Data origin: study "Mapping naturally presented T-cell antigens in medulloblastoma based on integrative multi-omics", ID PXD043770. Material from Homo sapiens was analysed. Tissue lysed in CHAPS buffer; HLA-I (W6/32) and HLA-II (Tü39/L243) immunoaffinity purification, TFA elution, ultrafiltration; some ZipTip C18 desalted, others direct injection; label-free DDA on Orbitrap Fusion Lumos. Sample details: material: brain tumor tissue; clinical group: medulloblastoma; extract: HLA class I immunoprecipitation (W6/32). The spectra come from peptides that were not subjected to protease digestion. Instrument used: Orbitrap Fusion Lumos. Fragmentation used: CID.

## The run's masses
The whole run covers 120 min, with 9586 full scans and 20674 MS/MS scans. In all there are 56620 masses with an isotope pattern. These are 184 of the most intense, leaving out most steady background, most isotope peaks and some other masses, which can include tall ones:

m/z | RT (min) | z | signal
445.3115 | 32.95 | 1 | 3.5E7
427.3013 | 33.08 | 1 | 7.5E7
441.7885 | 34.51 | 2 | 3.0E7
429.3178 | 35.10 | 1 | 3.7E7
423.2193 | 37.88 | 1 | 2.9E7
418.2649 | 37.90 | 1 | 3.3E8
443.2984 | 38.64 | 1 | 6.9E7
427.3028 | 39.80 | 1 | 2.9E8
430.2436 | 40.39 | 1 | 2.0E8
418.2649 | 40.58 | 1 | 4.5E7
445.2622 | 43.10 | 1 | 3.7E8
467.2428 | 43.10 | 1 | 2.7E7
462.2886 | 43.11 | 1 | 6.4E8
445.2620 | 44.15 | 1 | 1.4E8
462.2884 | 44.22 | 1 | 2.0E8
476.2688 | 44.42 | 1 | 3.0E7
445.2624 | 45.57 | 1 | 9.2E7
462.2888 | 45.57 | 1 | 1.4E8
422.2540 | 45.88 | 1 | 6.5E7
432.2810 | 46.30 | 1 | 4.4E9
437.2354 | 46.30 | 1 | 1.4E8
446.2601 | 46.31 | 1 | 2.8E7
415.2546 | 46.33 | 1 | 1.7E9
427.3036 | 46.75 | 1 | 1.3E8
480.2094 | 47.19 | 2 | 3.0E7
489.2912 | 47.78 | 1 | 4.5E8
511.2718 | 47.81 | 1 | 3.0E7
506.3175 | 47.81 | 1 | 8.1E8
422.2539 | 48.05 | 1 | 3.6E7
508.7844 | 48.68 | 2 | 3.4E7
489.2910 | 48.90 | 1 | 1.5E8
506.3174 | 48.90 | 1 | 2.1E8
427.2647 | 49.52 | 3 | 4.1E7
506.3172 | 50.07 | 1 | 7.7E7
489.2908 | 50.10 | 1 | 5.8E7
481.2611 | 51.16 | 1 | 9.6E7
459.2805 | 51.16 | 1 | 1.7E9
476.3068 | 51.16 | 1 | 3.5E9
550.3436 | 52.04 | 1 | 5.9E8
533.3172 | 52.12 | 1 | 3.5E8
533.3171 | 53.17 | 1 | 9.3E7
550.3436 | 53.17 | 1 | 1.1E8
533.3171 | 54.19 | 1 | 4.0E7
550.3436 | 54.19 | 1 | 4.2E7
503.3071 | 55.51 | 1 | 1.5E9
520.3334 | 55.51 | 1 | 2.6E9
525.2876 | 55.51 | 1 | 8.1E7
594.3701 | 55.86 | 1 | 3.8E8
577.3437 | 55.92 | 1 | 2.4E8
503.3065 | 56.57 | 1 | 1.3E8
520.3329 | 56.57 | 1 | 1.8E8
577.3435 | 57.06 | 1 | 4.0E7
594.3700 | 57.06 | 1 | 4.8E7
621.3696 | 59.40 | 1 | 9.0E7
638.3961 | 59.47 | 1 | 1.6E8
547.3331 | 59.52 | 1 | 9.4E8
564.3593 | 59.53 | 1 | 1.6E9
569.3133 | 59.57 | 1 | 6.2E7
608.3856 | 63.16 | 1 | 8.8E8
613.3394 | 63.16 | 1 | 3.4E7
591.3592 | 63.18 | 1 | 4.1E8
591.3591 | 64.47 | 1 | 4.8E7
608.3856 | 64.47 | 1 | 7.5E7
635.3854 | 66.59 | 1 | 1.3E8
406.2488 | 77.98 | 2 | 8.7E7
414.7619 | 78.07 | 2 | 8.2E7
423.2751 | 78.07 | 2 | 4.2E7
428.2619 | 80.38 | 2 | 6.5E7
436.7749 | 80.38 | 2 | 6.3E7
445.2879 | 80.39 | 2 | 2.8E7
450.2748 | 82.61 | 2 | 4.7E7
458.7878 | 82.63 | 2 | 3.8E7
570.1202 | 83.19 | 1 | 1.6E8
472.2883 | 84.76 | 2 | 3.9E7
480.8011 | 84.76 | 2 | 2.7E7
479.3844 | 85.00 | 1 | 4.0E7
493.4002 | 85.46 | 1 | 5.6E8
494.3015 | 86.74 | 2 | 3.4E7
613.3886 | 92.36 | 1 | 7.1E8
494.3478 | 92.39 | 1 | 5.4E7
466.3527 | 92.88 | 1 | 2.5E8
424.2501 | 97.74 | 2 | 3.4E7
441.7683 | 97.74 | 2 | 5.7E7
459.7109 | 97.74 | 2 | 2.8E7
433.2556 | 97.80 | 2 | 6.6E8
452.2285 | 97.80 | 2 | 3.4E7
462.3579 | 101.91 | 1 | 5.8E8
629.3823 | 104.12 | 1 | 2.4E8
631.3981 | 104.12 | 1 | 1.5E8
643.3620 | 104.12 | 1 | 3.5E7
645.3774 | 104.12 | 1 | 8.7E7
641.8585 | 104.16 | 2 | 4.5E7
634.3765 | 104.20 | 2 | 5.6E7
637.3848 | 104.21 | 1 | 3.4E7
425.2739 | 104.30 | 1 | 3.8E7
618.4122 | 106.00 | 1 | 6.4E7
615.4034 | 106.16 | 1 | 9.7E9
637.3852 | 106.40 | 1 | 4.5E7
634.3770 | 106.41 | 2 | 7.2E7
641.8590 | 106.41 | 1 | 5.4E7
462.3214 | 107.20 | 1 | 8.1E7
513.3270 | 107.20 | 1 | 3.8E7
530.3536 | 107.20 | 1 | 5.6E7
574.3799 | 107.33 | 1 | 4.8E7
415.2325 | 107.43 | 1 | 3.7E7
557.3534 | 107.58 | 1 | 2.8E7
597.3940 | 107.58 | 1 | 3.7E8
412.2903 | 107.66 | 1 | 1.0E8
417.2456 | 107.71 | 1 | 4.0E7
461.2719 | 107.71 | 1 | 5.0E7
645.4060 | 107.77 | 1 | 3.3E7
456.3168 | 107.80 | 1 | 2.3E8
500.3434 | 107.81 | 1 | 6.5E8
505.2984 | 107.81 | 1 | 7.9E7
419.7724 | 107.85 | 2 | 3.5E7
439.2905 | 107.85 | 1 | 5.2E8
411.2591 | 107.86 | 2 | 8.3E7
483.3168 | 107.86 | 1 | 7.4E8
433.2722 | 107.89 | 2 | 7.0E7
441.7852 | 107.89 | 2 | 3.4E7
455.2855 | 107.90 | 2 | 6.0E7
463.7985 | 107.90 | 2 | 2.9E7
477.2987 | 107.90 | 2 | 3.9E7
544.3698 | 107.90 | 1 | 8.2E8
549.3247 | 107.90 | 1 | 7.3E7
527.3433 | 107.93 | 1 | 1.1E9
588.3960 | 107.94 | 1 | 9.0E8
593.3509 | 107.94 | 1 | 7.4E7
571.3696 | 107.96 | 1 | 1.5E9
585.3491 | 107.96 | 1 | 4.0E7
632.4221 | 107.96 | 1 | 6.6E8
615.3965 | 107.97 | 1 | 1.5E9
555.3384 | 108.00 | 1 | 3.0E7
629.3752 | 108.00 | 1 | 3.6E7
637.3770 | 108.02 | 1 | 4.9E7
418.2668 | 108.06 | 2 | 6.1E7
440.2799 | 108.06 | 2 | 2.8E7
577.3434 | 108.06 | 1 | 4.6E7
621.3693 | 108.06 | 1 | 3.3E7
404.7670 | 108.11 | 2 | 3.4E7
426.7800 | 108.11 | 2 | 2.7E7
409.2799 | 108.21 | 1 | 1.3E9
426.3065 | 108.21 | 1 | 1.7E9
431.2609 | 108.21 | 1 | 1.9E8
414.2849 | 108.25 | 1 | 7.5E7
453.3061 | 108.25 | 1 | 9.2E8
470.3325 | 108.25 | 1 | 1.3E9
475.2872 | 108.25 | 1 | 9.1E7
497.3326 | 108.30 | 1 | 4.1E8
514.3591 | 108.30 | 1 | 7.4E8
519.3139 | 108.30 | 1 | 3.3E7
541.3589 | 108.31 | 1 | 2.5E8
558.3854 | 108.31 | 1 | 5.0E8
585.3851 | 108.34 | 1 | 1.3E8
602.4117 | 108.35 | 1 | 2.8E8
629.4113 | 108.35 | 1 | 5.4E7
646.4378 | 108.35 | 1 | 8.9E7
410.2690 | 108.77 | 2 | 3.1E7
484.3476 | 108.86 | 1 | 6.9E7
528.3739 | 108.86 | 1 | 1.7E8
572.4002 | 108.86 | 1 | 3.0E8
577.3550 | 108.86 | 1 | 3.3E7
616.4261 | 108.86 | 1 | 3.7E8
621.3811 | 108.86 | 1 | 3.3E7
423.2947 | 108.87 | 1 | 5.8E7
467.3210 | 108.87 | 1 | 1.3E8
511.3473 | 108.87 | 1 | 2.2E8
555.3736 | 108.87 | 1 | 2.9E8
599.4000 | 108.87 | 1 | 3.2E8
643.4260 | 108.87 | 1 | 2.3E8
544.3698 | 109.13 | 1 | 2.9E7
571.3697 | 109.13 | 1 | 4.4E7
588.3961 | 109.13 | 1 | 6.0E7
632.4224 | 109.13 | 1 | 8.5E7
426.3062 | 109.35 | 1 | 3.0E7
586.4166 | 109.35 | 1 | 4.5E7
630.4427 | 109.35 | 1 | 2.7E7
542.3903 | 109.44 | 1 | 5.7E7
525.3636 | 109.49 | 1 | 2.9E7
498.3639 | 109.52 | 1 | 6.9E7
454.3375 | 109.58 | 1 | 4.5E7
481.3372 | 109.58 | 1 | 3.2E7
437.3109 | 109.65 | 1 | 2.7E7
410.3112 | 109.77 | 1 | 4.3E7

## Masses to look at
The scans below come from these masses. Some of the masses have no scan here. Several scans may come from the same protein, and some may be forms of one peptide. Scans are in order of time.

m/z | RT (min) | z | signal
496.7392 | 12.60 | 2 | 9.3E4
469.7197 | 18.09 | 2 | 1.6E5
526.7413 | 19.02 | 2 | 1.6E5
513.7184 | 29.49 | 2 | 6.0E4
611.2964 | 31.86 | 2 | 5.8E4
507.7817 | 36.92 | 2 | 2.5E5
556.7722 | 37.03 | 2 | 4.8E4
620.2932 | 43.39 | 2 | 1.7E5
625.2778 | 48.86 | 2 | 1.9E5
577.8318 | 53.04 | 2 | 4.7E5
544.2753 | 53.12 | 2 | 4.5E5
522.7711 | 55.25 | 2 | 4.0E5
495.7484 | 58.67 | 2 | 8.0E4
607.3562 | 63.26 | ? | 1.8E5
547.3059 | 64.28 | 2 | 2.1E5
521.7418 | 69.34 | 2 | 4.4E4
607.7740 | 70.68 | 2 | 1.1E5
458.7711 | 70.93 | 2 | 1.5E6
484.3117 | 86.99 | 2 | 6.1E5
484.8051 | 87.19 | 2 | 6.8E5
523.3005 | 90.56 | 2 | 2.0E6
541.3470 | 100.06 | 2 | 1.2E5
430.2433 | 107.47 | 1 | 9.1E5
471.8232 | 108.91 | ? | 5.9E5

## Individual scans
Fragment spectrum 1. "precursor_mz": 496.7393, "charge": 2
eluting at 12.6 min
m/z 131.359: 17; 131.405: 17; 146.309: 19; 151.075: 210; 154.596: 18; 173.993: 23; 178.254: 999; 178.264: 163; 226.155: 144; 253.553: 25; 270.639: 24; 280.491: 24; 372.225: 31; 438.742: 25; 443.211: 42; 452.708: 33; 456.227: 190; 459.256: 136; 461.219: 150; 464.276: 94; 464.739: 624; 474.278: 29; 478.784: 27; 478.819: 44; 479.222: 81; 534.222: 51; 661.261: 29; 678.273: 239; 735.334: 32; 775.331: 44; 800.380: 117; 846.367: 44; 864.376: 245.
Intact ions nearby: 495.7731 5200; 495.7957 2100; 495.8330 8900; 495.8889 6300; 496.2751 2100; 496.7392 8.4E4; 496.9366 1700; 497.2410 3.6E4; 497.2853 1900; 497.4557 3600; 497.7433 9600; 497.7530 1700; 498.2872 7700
Top hit: KEM(ox)ESGPKA
Assignment confidence: confident, 99%
Runners-up: n/a
From: Hematopoietic lineage cell-specific protein (HCLS1, P14317)
Peak assignments: precursor-64^2 = 464.739; y8 = 864.376; b6 = 678.273; y5 = 459.256; y8-64 = 800.380; b4 = 534.222; b7 = 775.331; y8-18 = 846.367; b8-18^2 = 443.211; y7 = 735.334; y4 = 372.225

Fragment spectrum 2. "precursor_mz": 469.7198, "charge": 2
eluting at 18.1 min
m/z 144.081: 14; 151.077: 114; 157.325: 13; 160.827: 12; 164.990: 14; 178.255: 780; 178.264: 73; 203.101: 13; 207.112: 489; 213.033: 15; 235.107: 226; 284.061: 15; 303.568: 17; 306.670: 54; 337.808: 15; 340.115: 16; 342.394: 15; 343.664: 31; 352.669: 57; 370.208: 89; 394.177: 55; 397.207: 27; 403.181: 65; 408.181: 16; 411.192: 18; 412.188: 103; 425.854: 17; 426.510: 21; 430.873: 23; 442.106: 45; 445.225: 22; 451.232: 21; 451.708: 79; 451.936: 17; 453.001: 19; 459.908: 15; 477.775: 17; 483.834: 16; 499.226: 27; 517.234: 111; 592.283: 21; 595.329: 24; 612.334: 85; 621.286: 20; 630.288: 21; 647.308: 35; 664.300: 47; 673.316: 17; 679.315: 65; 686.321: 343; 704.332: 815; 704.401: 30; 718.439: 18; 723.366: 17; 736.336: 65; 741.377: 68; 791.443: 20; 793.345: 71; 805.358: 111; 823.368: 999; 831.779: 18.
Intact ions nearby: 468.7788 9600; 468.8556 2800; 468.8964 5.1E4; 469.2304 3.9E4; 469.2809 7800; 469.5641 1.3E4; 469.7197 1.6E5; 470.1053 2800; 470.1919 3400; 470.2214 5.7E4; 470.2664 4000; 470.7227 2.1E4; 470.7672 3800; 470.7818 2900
Top hit: SFGGRSSGSP
Assignment confidence: confident, 99%
Runners-up: n/a
From: Heterogeneous nuclear ribonucleoprotein A3 (HNRNPA3, P51991)
Peak assignments: b9 = 823.368; y8 = 704.332; a2 = 207.112; y8-18 = 686.321; b2 = 235.107; b9-18 = 805.358; b9^2 = 412.188; b9-18^2 = 403.181; b7 = 679.315; b8 = 736.336; y8^2 = 352.669; y7 = 647.308; y8-18^2 = 343.664; y7-17 = 630.288; b6 = 592.283; y2 = 203.101
Further peaks fit a co-eluting peptide: RGDSTFESKSYK/3 at m/z 468.90, with y3 = 397.207; b5 = 517.234; y5 = 612.334; b6 = 664.300; y6 = 741.377; b7 = 793.345

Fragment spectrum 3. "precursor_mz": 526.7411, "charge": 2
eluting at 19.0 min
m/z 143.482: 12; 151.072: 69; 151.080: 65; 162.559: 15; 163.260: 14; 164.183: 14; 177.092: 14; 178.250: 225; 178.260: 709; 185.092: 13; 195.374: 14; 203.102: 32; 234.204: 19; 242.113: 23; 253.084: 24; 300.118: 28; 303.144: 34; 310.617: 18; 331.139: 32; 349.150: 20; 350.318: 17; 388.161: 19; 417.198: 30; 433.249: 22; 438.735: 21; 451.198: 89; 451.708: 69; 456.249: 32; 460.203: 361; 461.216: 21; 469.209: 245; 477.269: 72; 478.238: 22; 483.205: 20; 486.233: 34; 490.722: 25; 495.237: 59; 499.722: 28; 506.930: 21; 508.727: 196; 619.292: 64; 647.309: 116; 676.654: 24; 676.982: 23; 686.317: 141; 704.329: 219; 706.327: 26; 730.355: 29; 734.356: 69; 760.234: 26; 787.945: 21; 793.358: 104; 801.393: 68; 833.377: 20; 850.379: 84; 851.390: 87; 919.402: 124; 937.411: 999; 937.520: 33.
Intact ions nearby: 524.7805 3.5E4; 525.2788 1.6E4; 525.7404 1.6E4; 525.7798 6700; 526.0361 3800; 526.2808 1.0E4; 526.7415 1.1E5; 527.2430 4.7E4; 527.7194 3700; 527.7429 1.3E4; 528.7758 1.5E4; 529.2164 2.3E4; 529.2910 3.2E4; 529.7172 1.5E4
Relative to scan 2, this peptide measures about 114.04 Da heavier. Shared peaks include scan 2's y2, y7 and y8. Moved by the same mass: that scan's b2 to 349.150 (b4 here), b6 to 706.327 (b8 here), b7 to 793.358 (b9 here), b8 to 850.379 (b10 here), b9 to 937.411 (b11 here).
Top hit: GGSFGGRSSGSP
Assignment confidence: confident, 99%
Runners-up: n/a
From: Heterogeneous nuclear ribonucleoprotein A3 (HNRNPA3, P51991)
Peak assignments: b11 = 937.411; b11-18^2 = 460.203; b11^2 = 469.209; y8 = 704.329; y8-18 = 686.317; b11-18 = 919.402; y7 = 647.309; b9 = 793.358; b10 iso1 = 851.390; b10 = 850.379; b7 = 619.292; y2 = 203.102; b4-18 = 331.139; y9-18^2 = 417.198; b8 = 706.327; y3-18 = 242.113; b4 = 349.150; b5-18 = 388.161; y2-18 = 185.092

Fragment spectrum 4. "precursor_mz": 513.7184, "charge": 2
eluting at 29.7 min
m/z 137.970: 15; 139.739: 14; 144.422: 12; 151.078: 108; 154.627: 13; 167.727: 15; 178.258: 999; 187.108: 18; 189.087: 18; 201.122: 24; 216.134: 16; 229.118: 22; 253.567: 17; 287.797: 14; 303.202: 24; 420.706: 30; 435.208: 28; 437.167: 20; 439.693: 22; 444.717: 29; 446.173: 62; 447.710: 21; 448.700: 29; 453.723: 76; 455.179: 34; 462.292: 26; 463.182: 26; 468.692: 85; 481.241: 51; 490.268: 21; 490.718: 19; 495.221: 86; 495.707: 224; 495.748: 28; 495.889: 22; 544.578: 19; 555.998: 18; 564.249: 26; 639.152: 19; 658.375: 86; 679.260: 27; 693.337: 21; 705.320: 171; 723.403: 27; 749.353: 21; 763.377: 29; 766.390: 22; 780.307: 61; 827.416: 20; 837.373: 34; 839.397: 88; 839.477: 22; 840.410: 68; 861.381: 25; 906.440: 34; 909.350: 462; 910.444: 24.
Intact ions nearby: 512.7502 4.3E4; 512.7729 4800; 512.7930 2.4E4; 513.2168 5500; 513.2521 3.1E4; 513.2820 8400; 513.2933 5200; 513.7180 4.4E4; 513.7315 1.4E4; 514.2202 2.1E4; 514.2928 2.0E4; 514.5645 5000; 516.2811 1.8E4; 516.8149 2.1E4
Top hit: TVDM(ox)ESTEV
Assignment confidence: confident, 99%
Runners-up: n/a
From: Alpha-S2-casein (CSN1S2, P02663, Bos taurus), a common contaminant
Peak assignments: b8 = 909.350; b7 = 780.307; y4 = 435.208; b6 = 679.260; b4 = 463.182; y5 = 564.249; y8-64 = 861.381; b2 = 201.122; y2-18 = 229.118

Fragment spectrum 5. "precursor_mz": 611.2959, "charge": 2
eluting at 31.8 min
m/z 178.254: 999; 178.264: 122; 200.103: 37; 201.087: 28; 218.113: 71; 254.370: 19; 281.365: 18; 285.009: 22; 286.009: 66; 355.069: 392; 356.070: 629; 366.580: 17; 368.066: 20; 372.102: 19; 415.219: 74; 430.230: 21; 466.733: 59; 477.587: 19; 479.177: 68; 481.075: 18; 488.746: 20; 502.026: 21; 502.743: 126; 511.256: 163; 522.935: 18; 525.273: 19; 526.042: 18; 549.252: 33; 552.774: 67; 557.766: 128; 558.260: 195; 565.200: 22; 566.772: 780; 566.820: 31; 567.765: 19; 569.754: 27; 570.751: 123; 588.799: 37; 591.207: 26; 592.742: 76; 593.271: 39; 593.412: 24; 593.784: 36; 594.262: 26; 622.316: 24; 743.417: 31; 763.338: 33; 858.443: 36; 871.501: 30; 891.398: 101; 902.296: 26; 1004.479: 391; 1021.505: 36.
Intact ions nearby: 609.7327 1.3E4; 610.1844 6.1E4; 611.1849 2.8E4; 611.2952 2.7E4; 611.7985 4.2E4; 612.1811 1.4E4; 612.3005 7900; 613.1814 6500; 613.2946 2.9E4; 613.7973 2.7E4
Top hit: AEYDQRQLQA
Assignment confidence: confident, 99%
Runners-up: n/a
From: RNA polymerase II elongation factor ELL (ELL, P55199)
Peak assignments: b9^2 = 566.772; b8 = 1004.479; b9-17^2 = 558.260; y8^2 = 511.256; b9-18^2 = 557.766; b8^2 = 502.743; b7 = 891.398; y2 = 218.113; b4 = 479.177; y2-18 = 200.103; y8 = 1021.505; y7 = 858.443; b6 = 763.338; y6 = 743.417; b2 = 201.087

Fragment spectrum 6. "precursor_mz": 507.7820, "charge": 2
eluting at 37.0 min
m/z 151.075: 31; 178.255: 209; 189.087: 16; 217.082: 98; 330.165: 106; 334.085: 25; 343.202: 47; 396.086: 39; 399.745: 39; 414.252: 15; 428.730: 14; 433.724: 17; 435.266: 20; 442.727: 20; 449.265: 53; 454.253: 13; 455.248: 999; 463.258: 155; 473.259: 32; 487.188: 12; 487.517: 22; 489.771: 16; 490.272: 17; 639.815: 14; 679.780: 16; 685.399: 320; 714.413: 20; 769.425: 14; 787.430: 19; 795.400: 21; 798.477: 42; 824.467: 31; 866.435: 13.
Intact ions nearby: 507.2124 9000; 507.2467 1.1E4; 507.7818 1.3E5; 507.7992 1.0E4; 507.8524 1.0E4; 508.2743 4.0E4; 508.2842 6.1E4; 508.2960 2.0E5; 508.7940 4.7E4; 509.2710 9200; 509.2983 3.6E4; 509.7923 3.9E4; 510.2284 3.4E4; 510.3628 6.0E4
Top hit: SEIPQRLTA
Assignment confidence: probable, 95%
Runners-up: n/a
From: SWI/SNF-related matrix-associated actin-dependent regulator of chromatin subfamily D member 3 (SMARCD3, Q6STE5)
Peak assignments: y6 = 685.399; b8^2 = 463.258; b3 = 330.165; b2 = 217.082; y6^2 = 343.202; y7 = 798.477; y7^2 = 399.745; b7 = 824.467; a2 = 189.087; b8-18^2 = 454.253

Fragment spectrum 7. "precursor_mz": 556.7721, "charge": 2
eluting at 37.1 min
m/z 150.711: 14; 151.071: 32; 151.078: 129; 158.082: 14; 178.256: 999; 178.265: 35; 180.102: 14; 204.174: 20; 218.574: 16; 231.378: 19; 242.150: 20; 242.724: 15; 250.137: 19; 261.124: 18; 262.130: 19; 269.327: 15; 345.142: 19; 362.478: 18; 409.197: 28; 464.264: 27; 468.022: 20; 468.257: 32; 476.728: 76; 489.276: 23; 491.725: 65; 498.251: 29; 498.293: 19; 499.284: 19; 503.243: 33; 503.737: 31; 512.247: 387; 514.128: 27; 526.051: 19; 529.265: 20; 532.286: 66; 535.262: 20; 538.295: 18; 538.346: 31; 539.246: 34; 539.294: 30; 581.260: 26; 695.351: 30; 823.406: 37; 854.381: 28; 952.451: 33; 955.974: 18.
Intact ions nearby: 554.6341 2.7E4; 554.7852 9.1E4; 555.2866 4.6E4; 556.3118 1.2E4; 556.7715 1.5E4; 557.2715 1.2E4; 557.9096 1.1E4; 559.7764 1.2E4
Top hit: REFVYQEAA
Assignment confidence: confident, 99%
Runners-up: n/a
From: Zinc finger and SCAN domain-containing protein 18 (ZSCAN18, Q8TBC5)
Peak assignments: b8^2 = 512.247; b7^2 = 476.728; b4 = 532.286; b6 = 823.406; internal EFVY = 539.246; b7 = 952.451; b8-18^2 = 503.243; b8-17^2 = 503.737; b5 = 695.351; y5 = 581.260

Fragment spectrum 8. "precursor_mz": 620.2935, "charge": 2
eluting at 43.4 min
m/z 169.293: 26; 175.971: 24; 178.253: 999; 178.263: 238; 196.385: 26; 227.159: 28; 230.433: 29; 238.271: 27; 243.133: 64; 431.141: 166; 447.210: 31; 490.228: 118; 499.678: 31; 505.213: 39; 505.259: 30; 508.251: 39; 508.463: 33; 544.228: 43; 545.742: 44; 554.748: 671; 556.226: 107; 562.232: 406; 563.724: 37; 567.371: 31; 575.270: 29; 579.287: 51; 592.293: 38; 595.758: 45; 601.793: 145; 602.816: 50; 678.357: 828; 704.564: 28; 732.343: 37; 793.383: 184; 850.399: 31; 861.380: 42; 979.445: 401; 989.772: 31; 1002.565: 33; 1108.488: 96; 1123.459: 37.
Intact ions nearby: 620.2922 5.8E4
Top hit: HQIEAVDGEEL
Assignment confidence: confident, 99%
Runners-up: n/a
From: Prenylated Rab acceptor protein 1 (RABAC1, Q9UI14)
Peak assignments: b6 = 678.357; b10^2 = 554.748; y5 = 562.232; b9 = 979.445; b7 = 793.383; internal DGEE = 431.141; b9^2 = 490.228; b10 = 1108.488; y2-18 = 243.133; b5 = 579.287; b10-18^2 = 545.742; y5-18 = 544.228; y8 = 861.380; b4 = 508.251; y7 = 732.343; y4 = 447.210; b8 = 850.399

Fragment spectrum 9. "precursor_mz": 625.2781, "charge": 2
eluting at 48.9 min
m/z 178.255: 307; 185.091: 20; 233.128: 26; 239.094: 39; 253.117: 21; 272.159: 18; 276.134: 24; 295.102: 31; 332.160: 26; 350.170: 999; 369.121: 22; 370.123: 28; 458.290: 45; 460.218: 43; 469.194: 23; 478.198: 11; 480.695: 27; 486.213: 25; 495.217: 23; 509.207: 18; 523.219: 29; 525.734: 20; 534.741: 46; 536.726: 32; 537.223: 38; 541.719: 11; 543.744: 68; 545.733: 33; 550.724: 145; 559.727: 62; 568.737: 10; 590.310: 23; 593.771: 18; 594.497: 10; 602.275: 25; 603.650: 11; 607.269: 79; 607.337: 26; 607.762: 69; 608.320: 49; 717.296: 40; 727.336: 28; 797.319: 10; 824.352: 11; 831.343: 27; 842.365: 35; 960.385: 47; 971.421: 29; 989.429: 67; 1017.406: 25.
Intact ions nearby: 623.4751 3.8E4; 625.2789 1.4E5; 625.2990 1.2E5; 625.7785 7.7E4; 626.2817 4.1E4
Top hit: YPFDGHNEGTL
Assignment confidence: confident, 99%
Runners-up: n/a
From: Formin-binding protein 1-like (FNBP1L, Q5T0N5)
Peak assignments: b10-18^2 = 550.724; y10^2 = 543.744; y9 = 989.429; b10^2 = 559.727; b8 = 960.385; y10-18^2 = 534.741; b6 = 717.296; y8 = 842.365; y9-18 = 971.421; b4 = 523.219; y7 = 727.336; b8^2 = 480.695; b7 = 831.343; a2 = 233.128; y9-18^2 = 486.213; b9 = 1017.406; y9^2 = 495.217; b9^2 = 509.207; y3-18 = 272.159; y8-18 = 824.352

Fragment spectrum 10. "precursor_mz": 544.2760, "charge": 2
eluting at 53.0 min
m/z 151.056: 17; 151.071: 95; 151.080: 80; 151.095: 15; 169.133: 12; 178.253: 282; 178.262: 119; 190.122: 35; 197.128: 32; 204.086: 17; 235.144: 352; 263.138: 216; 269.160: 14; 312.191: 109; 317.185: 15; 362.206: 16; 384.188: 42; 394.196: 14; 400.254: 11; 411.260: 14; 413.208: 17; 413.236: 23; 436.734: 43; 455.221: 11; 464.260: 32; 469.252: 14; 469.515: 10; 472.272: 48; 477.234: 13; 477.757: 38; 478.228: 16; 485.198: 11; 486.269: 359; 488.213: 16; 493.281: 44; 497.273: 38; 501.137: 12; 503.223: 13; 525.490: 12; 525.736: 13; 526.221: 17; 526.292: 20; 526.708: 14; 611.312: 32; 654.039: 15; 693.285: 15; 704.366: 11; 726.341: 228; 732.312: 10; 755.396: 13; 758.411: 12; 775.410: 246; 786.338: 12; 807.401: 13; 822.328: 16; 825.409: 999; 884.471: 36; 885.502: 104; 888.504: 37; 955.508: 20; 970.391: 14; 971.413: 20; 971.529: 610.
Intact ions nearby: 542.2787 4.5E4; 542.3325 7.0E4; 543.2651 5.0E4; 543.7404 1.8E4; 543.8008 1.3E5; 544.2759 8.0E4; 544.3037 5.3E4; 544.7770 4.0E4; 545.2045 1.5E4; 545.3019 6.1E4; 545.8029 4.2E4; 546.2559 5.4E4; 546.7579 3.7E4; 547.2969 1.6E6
Top hit: YVVDNIDHL
Assignment confidence: confident, 99%
Runners-up: n/a
From: E3 ubiquitin-protein ligase COP1 (COP1, Q8NHY2)
Peak assignments: y7 = 825.409; a2 = 235.144; y6 = 726.341; b2 = 263.138; y3 = 384.188; y4 = 497.273; y5 = 611.312; y7^2 = 413.208; b3 = 362.206; y2 = 269.160; y7-18 = 807.401; b4 = 477.234; b6 = 704.366
Further peaks fit a co-eluting peptide: TPLDEKSLAL/2 at m/z 543.81, with b3 = 312.191; b8 = 884.471; y8 = 888.504; b9 = 955.508

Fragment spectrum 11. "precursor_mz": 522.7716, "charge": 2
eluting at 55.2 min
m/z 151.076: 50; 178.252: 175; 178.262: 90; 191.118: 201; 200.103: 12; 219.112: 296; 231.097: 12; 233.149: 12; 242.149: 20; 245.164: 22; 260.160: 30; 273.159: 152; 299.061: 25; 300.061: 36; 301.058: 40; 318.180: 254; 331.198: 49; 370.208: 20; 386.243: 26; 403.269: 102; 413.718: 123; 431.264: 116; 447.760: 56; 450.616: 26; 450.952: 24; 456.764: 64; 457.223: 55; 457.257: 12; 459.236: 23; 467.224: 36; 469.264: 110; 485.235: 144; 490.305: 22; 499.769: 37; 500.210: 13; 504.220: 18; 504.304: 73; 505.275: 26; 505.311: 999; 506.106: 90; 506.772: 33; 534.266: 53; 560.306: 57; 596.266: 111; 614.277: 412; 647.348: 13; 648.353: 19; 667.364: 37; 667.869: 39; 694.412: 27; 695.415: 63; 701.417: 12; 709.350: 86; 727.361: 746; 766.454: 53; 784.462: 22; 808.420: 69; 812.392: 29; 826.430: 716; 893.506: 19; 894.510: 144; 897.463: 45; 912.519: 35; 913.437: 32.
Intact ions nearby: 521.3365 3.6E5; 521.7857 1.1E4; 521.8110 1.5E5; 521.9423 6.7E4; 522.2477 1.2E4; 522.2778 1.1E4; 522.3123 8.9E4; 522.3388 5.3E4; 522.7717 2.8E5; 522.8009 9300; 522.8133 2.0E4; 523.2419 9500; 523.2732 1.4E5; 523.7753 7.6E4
Top hit: FAVLEDHTL
Assignment confidence: confident, 99%
Runners-up: n/a
From: Coiled-coil domain-containing protein 50 (CCDC50, Q8IVM0)
Peak assignments: y6 = 727.361; y7 = 826.430; y5 = 614.277; b2 = 219.112; b3 = 318.180; a2 = 191.118; y4 = 485.235; y7^2 = 413.718; b4 = 431.264; y5-18 = 596.266; a4 = 403.269; y6-18 = 709.350; y7-18 = 808.420; b5 = 560.306; b8^2 = 457.223; y8 = 897.463; y4-18 = 467.224; b8 = 913.437; b7 = 812.392; y3 = 370.208; y2 = 233.149

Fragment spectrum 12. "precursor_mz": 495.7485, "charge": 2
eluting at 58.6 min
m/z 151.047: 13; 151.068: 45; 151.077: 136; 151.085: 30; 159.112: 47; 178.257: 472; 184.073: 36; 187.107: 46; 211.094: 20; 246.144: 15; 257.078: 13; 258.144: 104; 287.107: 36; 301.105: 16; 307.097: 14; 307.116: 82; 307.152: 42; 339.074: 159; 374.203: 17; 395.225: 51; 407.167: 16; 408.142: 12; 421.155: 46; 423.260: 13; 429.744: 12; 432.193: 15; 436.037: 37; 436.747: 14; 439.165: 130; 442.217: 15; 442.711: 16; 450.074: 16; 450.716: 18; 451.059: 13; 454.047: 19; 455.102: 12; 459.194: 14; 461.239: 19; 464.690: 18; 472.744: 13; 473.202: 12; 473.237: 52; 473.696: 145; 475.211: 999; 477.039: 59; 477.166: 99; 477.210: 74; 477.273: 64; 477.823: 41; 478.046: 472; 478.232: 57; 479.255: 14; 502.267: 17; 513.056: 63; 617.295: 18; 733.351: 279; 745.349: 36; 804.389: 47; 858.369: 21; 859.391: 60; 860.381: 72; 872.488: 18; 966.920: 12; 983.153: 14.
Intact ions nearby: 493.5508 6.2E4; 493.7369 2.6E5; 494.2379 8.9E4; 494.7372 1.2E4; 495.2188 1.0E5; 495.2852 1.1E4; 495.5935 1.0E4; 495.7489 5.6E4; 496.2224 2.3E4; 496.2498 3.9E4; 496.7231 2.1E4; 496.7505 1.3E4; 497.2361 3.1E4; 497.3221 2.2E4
Top hit: SVAPFDQNL
Assignment confidence: probable, 90%
Runners-up: n/a
From: Ubiquitin carboxyl-terminal hydrolase 48 (USP48, Q86UV5)
Peak assignments: y6 = 733.351; b3 = 258.144; b8 = 859.391; a2 = 159.112; y7 = 804.389; b2 = 187.107; b7 = 745.349; b6 = 617.295; b5 = 502.267; y3 = 374.203; y2 = 246.144

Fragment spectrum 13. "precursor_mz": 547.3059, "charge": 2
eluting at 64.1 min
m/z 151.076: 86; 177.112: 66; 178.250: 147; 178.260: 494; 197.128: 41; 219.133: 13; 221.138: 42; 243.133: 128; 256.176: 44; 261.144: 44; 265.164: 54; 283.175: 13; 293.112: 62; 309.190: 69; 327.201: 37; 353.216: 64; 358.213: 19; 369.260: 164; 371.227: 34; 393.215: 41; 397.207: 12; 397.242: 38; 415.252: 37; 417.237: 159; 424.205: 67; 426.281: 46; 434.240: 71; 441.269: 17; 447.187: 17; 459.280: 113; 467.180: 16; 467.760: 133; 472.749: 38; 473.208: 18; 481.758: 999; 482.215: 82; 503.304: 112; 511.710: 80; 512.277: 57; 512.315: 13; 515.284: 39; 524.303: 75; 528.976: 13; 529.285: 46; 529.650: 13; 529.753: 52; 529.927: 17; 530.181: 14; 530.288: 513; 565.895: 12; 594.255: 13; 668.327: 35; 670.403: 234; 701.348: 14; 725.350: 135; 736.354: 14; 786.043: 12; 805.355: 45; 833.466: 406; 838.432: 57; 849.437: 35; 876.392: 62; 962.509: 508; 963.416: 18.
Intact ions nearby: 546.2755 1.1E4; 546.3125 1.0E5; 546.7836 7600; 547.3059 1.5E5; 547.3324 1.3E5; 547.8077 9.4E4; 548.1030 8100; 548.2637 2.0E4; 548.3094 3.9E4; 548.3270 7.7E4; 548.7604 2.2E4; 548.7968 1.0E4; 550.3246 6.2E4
Top hit: RVIGPFYEI
Assignment confidence: confident, 99%
Runners-up: n/a
From: Acyl-CoA-binding domain-containing protein 5 (ACBD5, Q5T8D3)
Peak assignments: b8^2 = 481.758; b8 = 962.509; b7 = 833.466; b6 = 670.403; b3 = 369.260; b7^2 = 417.237; y6 = 725.350; y2-18 = 243.133; y3 = 424.205; internal YE = 293.112; y7 = 838.432; b4 = 426.281; b2 = 256.176; y2 = 261.144; b8-18^2 = 472.749; y5 = 668.327

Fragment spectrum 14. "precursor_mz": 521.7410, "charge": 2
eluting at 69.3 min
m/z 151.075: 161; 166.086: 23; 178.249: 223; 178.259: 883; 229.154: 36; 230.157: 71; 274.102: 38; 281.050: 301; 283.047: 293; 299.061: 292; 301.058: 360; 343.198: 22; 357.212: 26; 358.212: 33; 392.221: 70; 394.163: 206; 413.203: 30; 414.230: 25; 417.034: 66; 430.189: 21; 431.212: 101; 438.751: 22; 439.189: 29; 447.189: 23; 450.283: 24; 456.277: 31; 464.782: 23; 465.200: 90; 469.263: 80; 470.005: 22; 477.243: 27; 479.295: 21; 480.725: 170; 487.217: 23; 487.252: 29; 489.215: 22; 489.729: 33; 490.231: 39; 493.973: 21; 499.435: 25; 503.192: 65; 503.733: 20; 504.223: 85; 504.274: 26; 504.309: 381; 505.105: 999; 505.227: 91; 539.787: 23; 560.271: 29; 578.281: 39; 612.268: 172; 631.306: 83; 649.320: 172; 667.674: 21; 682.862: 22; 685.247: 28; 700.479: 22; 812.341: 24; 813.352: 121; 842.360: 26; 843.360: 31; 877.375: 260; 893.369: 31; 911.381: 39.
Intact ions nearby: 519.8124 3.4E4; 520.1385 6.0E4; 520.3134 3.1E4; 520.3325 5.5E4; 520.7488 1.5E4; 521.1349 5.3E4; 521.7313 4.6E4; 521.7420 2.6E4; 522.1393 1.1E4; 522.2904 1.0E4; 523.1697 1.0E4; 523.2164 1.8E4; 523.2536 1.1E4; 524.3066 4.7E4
Top hit: SITEFADM(ox)L
Assignment confidence: confident, 99%
Runners-up: n/a
From: Plectin (PLEC, Q15149)
Peak assignments: y3 = 394.163; y5 = 612.268; b6 = 649.320; b4 = 431.212; y4 = 465.200; b6-18 = 631.306; b8 = 911.381; b5 = 578.281; b8-18 = 893.369; b4-18 = 413.203; b5-18 = 560.271; y7 = 842.360; y4-18 = 447.189

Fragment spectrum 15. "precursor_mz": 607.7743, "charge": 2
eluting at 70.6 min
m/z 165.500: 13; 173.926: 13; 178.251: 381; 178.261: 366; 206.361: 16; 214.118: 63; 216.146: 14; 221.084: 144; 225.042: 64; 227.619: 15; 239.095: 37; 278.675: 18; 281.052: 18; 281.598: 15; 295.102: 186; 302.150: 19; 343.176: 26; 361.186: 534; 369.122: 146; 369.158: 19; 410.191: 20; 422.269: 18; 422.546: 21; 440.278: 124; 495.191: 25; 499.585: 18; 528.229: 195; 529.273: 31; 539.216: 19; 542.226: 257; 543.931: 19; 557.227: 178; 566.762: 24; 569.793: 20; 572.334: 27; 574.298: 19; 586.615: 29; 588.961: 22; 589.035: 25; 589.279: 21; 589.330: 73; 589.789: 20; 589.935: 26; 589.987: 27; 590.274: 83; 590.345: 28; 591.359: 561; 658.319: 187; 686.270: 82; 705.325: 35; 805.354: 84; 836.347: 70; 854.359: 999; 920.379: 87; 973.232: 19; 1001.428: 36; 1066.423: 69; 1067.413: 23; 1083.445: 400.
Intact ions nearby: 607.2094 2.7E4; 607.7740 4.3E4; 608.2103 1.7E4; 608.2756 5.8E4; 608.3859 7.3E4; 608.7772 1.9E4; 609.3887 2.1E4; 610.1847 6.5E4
Top hit: NVFPAEM(ox)DYL
Assignment confidence: confident, 99%
Runners-up: n/a
From: Membrane protein MLC1 (MLC1, Q15049)
Peak assignments: y7 = 854.359; b3 = 361.186; b9 = 1083.445; b6 = 658.319; y4 = 557.227; b8 = 920.379; b7 = 805.354; y5 = 686.270; y7-18 = 836.347; b9-17 = 1066.423; b2 = 214.118; y8 = 1001.428; b5 = 529.273; b3-18 = 343.176; y3 = 410.191; y4-18 = 539.216

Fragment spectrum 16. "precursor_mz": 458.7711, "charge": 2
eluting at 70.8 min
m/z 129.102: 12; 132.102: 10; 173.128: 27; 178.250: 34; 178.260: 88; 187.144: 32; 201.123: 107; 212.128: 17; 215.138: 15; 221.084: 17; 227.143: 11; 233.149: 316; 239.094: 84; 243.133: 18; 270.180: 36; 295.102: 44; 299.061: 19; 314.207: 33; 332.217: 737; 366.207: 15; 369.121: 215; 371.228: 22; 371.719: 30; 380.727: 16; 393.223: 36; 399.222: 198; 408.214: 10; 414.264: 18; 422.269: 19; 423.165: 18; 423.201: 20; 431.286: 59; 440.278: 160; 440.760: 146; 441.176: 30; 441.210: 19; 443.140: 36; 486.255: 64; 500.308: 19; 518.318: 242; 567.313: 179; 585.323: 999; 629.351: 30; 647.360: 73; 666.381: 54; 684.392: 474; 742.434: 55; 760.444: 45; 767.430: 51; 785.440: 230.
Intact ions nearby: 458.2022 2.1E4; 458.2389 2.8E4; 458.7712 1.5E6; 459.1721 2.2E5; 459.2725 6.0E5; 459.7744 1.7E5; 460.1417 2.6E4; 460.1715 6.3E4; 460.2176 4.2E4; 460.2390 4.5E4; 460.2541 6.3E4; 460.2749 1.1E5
Top hit: GVIESVVTI
Assignment confidence: confident, 99%
Runners-up: n/a
From: Microtubule-associated protein 2 (MAP2, P11137)
Peak assignments: b6 = 585.323; y3 = 332.217; b7 = 684.392; y2 = 233.149; y5 = 518.318; b8 = 785.440; b4 = 399.222; b6-18 = 567.313; internal VT = 201.123; y6 = 647.360; b5 = 486.255; y4 = 431.286; y7-18 = 742.434; b7-18 = 666.381; b8-18 = 767.430; y7 = 760.444; b3 = 270.180; y3-18 = 314.207; y6-18 = 629.351; internal VT-28 = 173.128; a4 = 371.228; y5-18 = 500.308; internal IE = 243.133; y2-18 = 215.138; a2 = 129.102; y1 = 132.102

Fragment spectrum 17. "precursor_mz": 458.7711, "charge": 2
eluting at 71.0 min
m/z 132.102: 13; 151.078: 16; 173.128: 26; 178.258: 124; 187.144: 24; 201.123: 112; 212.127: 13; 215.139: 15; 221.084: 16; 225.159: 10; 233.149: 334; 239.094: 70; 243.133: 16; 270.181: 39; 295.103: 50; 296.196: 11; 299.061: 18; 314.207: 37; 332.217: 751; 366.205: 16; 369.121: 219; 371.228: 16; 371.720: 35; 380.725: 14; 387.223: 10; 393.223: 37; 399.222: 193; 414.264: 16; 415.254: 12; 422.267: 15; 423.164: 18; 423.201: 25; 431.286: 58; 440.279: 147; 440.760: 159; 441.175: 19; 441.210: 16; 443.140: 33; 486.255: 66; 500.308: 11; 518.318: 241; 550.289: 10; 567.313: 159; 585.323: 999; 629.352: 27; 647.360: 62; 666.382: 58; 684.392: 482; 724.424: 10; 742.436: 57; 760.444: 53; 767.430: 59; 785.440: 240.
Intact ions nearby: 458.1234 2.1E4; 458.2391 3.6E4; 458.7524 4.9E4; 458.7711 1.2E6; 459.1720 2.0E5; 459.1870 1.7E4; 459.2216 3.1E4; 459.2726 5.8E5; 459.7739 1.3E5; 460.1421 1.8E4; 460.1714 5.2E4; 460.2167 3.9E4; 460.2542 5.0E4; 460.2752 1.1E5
Same precursor as scan 16 and at about the same time. Shared peaks include scan 16's b8, y1, y2, y3, y4, y5, y6 and y7.
Top hit: GVIESVVTI
Assignment confidence: confident, 99%
Runners-up: n/a
From: Microtubule-associated protein 2 (MAP2, P11137)
Peak assignments: b6 = 585.323; y3 = 332.217; b7 = 684.392; y2 = 233.149; y5 = 518.318; b8 = 785.440; b4 = 399.222; b6-18 = 567.313; internal VT = 201.123; b5 = 486.255; y6 = 647.360; b8-18 = 767.430; y4 = 431.286; b7-18 = 666.382; y7-18 = 742.436; y7 = 760.444; b3 = 270.181; y3-18 = 314.207; y6-18 = 629.352; internal VT-28 = 173.128; a4 = 371.228; internal IE = 243.133; y2-18 = 215.139; y1 = 132.102; y5-18 = 500.308; internal SVVT = 387.223

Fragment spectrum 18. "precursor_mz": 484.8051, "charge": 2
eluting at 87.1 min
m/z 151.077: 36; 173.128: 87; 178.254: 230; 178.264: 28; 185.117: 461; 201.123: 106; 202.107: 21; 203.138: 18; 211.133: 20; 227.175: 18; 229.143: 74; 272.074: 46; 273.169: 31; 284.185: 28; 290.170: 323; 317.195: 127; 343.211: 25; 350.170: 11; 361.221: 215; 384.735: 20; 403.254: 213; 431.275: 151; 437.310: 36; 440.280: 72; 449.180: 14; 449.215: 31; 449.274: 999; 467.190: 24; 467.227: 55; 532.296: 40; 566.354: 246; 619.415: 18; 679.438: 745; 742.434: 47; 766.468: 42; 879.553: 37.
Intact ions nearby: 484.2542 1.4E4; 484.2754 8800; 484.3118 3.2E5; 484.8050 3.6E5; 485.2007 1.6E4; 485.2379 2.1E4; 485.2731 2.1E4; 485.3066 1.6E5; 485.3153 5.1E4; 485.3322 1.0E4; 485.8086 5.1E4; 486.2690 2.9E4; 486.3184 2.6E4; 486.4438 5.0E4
Top hit: LLPLELSLA
Assignment confidence: confident, 99%
Runners-up: n/a
From: Draxin (DRAXIN, Q8NBI3)
Peak assignments: b6 = 679.438; y3 = 290.170; b5 = 566.354; y4 = 403.254; y7 = 742.434; b7 = 766.468; y5 = 532.296; b8 = 879.553; b4 = 437.310; b2 = 227.175; y2 = 203.138

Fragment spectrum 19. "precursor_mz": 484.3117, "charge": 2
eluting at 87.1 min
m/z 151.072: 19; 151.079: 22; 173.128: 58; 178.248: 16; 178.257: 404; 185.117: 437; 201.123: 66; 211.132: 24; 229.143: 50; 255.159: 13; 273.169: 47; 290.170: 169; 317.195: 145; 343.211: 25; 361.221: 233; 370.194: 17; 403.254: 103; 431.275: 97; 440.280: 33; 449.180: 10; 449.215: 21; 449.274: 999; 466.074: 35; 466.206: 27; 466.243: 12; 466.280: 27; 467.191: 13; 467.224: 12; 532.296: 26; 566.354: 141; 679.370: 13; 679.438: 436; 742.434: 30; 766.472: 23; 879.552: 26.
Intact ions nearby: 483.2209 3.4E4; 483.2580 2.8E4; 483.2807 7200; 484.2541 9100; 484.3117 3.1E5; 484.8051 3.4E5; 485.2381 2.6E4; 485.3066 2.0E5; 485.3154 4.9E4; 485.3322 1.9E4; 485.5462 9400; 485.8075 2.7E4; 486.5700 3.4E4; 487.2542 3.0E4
Against scan 18, the neutral mass is about 0.99 Da lighter. Shared peaks include that scan's b5, b6, b7 and b8.
Top hit: LLPLELSLA-(amid)
Assignment confidence: probable, 95%
Runners-up: n/a
From: Draxin (DRAXIN, Q8NBI3)
Peak assignments: b6 = 679.438; b5 = 566.354; b8 = 879.552; b7 = 766.472

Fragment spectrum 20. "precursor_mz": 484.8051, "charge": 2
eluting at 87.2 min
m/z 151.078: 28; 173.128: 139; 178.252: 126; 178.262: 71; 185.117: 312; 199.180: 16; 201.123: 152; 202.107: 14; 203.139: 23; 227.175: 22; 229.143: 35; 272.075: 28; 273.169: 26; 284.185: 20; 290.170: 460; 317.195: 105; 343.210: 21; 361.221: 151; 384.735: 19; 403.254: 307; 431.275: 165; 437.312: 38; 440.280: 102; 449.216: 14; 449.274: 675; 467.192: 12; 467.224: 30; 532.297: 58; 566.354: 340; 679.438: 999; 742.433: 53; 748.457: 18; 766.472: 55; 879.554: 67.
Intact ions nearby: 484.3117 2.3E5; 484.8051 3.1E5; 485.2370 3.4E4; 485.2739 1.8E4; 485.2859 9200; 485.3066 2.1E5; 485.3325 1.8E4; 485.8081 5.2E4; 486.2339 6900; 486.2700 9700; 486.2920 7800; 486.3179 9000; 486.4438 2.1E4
The same precursor as scan 18 and at about the same time. Shared peaks include scan 18's b6, b7, b8, y2, y3, y4, y5 and y7.
Top hit: LLPLELSLA
Assignment confidence: confident, 99%
Runners-up: n/a
From: Draxin (DRAXIN, Q8NBI3)
Peak assignments: b6 = 679.438; y3 = 290.170; b5 = 566.354; y4 = 403.254; internal LS = 201.123; internal LS-28 = 173.128; b8 = 879.554; y5 = 532.297; b7 = 766.472; y7 = 742.433; b4 = 437.312; y2 = 203.139; b2 = 227.175; b7-18 = 748.457; a2 = 199.180

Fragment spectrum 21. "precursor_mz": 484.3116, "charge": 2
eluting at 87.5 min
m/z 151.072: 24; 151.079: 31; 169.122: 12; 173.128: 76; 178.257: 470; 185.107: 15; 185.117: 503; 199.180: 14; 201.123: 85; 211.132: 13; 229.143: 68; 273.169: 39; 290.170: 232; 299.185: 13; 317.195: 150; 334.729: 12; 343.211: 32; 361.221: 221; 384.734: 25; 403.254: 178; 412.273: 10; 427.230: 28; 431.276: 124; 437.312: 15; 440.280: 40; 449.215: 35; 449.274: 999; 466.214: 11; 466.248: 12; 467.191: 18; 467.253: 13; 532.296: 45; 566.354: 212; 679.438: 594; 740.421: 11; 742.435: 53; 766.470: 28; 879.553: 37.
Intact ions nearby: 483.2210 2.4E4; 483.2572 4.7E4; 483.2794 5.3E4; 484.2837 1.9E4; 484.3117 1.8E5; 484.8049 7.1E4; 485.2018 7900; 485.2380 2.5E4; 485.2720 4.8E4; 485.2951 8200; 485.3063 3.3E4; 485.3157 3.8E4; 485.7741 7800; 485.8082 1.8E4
The same precursor as scan 19 and at about the same time. Shared peaks include that scan's b5, b6, b7 and b8.
Top hit: LLPLELSLA-(amid)
Assignment confidence: confident, 98%
Runners-up: n/a
From: Draxin (DRAXIN, Q8NBI3)
Peak assignments: b6 = 679.438; b5 = 566.354; b8 = 879.553; b7 = 766.470; b4 = 437.312; a2 = 199.180

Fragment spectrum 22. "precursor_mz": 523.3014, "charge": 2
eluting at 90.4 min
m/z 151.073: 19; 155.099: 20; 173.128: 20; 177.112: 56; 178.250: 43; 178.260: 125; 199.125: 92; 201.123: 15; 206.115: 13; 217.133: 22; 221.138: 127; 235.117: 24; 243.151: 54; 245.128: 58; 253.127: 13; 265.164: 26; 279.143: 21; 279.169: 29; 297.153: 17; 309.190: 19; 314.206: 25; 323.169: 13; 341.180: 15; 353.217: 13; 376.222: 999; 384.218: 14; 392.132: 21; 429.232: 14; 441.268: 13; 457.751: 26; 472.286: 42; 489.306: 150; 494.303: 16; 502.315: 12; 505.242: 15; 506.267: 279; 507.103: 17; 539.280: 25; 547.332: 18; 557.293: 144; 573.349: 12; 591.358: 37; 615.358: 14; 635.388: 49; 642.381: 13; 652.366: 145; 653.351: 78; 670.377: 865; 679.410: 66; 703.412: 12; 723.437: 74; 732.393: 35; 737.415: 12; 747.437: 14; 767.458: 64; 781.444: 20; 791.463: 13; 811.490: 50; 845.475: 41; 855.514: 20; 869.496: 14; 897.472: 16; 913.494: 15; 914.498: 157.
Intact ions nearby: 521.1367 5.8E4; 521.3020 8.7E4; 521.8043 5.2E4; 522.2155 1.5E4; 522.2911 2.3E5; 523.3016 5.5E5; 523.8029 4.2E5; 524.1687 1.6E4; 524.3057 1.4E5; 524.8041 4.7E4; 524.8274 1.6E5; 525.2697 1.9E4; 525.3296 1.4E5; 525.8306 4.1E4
Top hit: TVIDQIPFL
Assignment confidence: confident, 99%
Runners-up: n/a
From: Protein phosphatase 1D (PPM1D, O15297)
Peak assignments: y3 = 376.222; b6 = 670.377; b8 = 914.498; y4 = 489.306; b6-18 = 652.366; b5 = 557.293; b6-17 = 653.351; internal PF = 245.128; y7 = 845.475; y6 = 732.393; y2 = 279.169; b3 = 314.206; b5-18 = 539.280; internal PF-28 = 217.133; a2 = 173.128; b8-17 = 897.472; b2 = 201.123; b4 = 429.232; a6 = 642.381

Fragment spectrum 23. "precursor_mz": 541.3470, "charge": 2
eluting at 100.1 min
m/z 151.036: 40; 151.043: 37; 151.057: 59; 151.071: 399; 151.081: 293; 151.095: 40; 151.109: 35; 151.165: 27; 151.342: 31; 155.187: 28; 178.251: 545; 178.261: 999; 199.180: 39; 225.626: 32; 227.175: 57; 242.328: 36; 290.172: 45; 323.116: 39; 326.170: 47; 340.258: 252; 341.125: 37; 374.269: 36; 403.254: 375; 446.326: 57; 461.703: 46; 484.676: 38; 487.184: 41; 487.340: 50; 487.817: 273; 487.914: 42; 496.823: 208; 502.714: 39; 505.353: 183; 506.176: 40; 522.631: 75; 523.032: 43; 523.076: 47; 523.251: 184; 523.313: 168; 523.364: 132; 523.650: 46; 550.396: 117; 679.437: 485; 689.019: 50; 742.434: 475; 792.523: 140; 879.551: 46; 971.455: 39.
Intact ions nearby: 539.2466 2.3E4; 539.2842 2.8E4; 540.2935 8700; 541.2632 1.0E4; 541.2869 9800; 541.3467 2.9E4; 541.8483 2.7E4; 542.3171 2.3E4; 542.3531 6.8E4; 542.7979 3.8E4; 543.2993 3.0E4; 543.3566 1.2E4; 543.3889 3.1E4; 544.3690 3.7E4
Against scan 18, this peptide measures about 113.08 Da heavier. Shared peaks include scan 18's b2, y3, y4 and y7. Shifted by that mass: that scan's b4 to 550.396 (b5 here), b5 to 679.437 (b6 here), b6 to 792.523 (b7 here), b7 to 879.551 (b8 here).
Top hit: LLLPLELSLA
Assignment confidence: confident, 99%
Runners-up: n/a
From: Draxin (DRAXIN, Q8NBI3)
Peak assignments: b6 = 679.437; y7 = 742.434; y4 = 403.254; b3 = 340.258; b7 = 792.523; b5 = 550.396; b2 = 227.175; b8 = 879.551; y3 = 290.172; a2 = 199.180

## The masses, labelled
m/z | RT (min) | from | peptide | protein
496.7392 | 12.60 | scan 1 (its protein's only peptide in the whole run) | KEM(ox)ESGPKA | HCLS1 (rests on one peptide)
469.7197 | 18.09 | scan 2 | SFGGRSSGSP | HNRNPA3
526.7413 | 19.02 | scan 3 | GGSFGGRSSGSP | HNRNPA3
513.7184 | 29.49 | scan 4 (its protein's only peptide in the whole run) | TVDM(ox)ESTEV | CSN1S2 of Bos taurus, a contaminant (rests on one peptide)
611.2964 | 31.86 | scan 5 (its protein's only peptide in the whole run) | AEYDQRQLQA | ELL (rests on one peptide)
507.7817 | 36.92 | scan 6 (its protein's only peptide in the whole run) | SEIPQRLTA | SMARCD3 (rests on one peptide)
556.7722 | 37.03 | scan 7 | REFVYQEAA | ZSCAN18
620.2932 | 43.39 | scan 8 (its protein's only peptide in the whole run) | HQIEAVDGEEL | RABAC1 (rests on one peptide)
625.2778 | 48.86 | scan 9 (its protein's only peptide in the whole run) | YPFDGHNEGTL | FNBP1L (rests on one peptide)
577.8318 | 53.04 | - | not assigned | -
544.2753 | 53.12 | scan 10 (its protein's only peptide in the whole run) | YVVDNIDHL | COP1 (rests on one peptide)
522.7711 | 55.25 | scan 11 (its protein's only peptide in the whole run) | FAVLEDHTL | CCDC50 (rests on one peptide)
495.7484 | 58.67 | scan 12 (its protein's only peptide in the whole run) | SVAPFDQNL | USP48 (rests on one peptide)
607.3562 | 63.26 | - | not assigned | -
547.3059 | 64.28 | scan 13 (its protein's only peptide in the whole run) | RVIGPFYEI | ACBD5 (rests on one peptide)
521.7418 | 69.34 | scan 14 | SITEFADM(ox)L | PLEC
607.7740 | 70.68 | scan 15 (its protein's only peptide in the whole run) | NVFPAEM(ox)DYL | MLC1 (rests on one peptide)
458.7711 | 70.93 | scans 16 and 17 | GVIESVVTI | MAP2
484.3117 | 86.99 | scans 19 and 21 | LLPLELSLA-(amid) | DRAXIN
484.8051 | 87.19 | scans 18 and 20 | LLPLELSLA | DRAXIN
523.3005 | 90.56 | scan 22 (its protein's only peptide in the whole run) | TVIDQIPFL | PPM1D (rests on one peptide)
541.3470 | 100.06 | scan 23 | LLLPLELSLA | DRAXIN
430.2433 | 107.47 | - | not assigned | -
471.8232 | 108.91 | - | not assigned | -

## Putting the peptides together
- Scans 2 and 3: 2 peptides of Heterogeneous nuclear ribonucleoprotein A3 (HNRNPA3, P51991). These scans cover residues 348-359 of its 378 residues.
- Scans 18, 19, 20, 21 and 23: 2 peptides of Draxin (DRAXIN, Q8NBI3). These scans cover residues 16-25 of its 349 residues.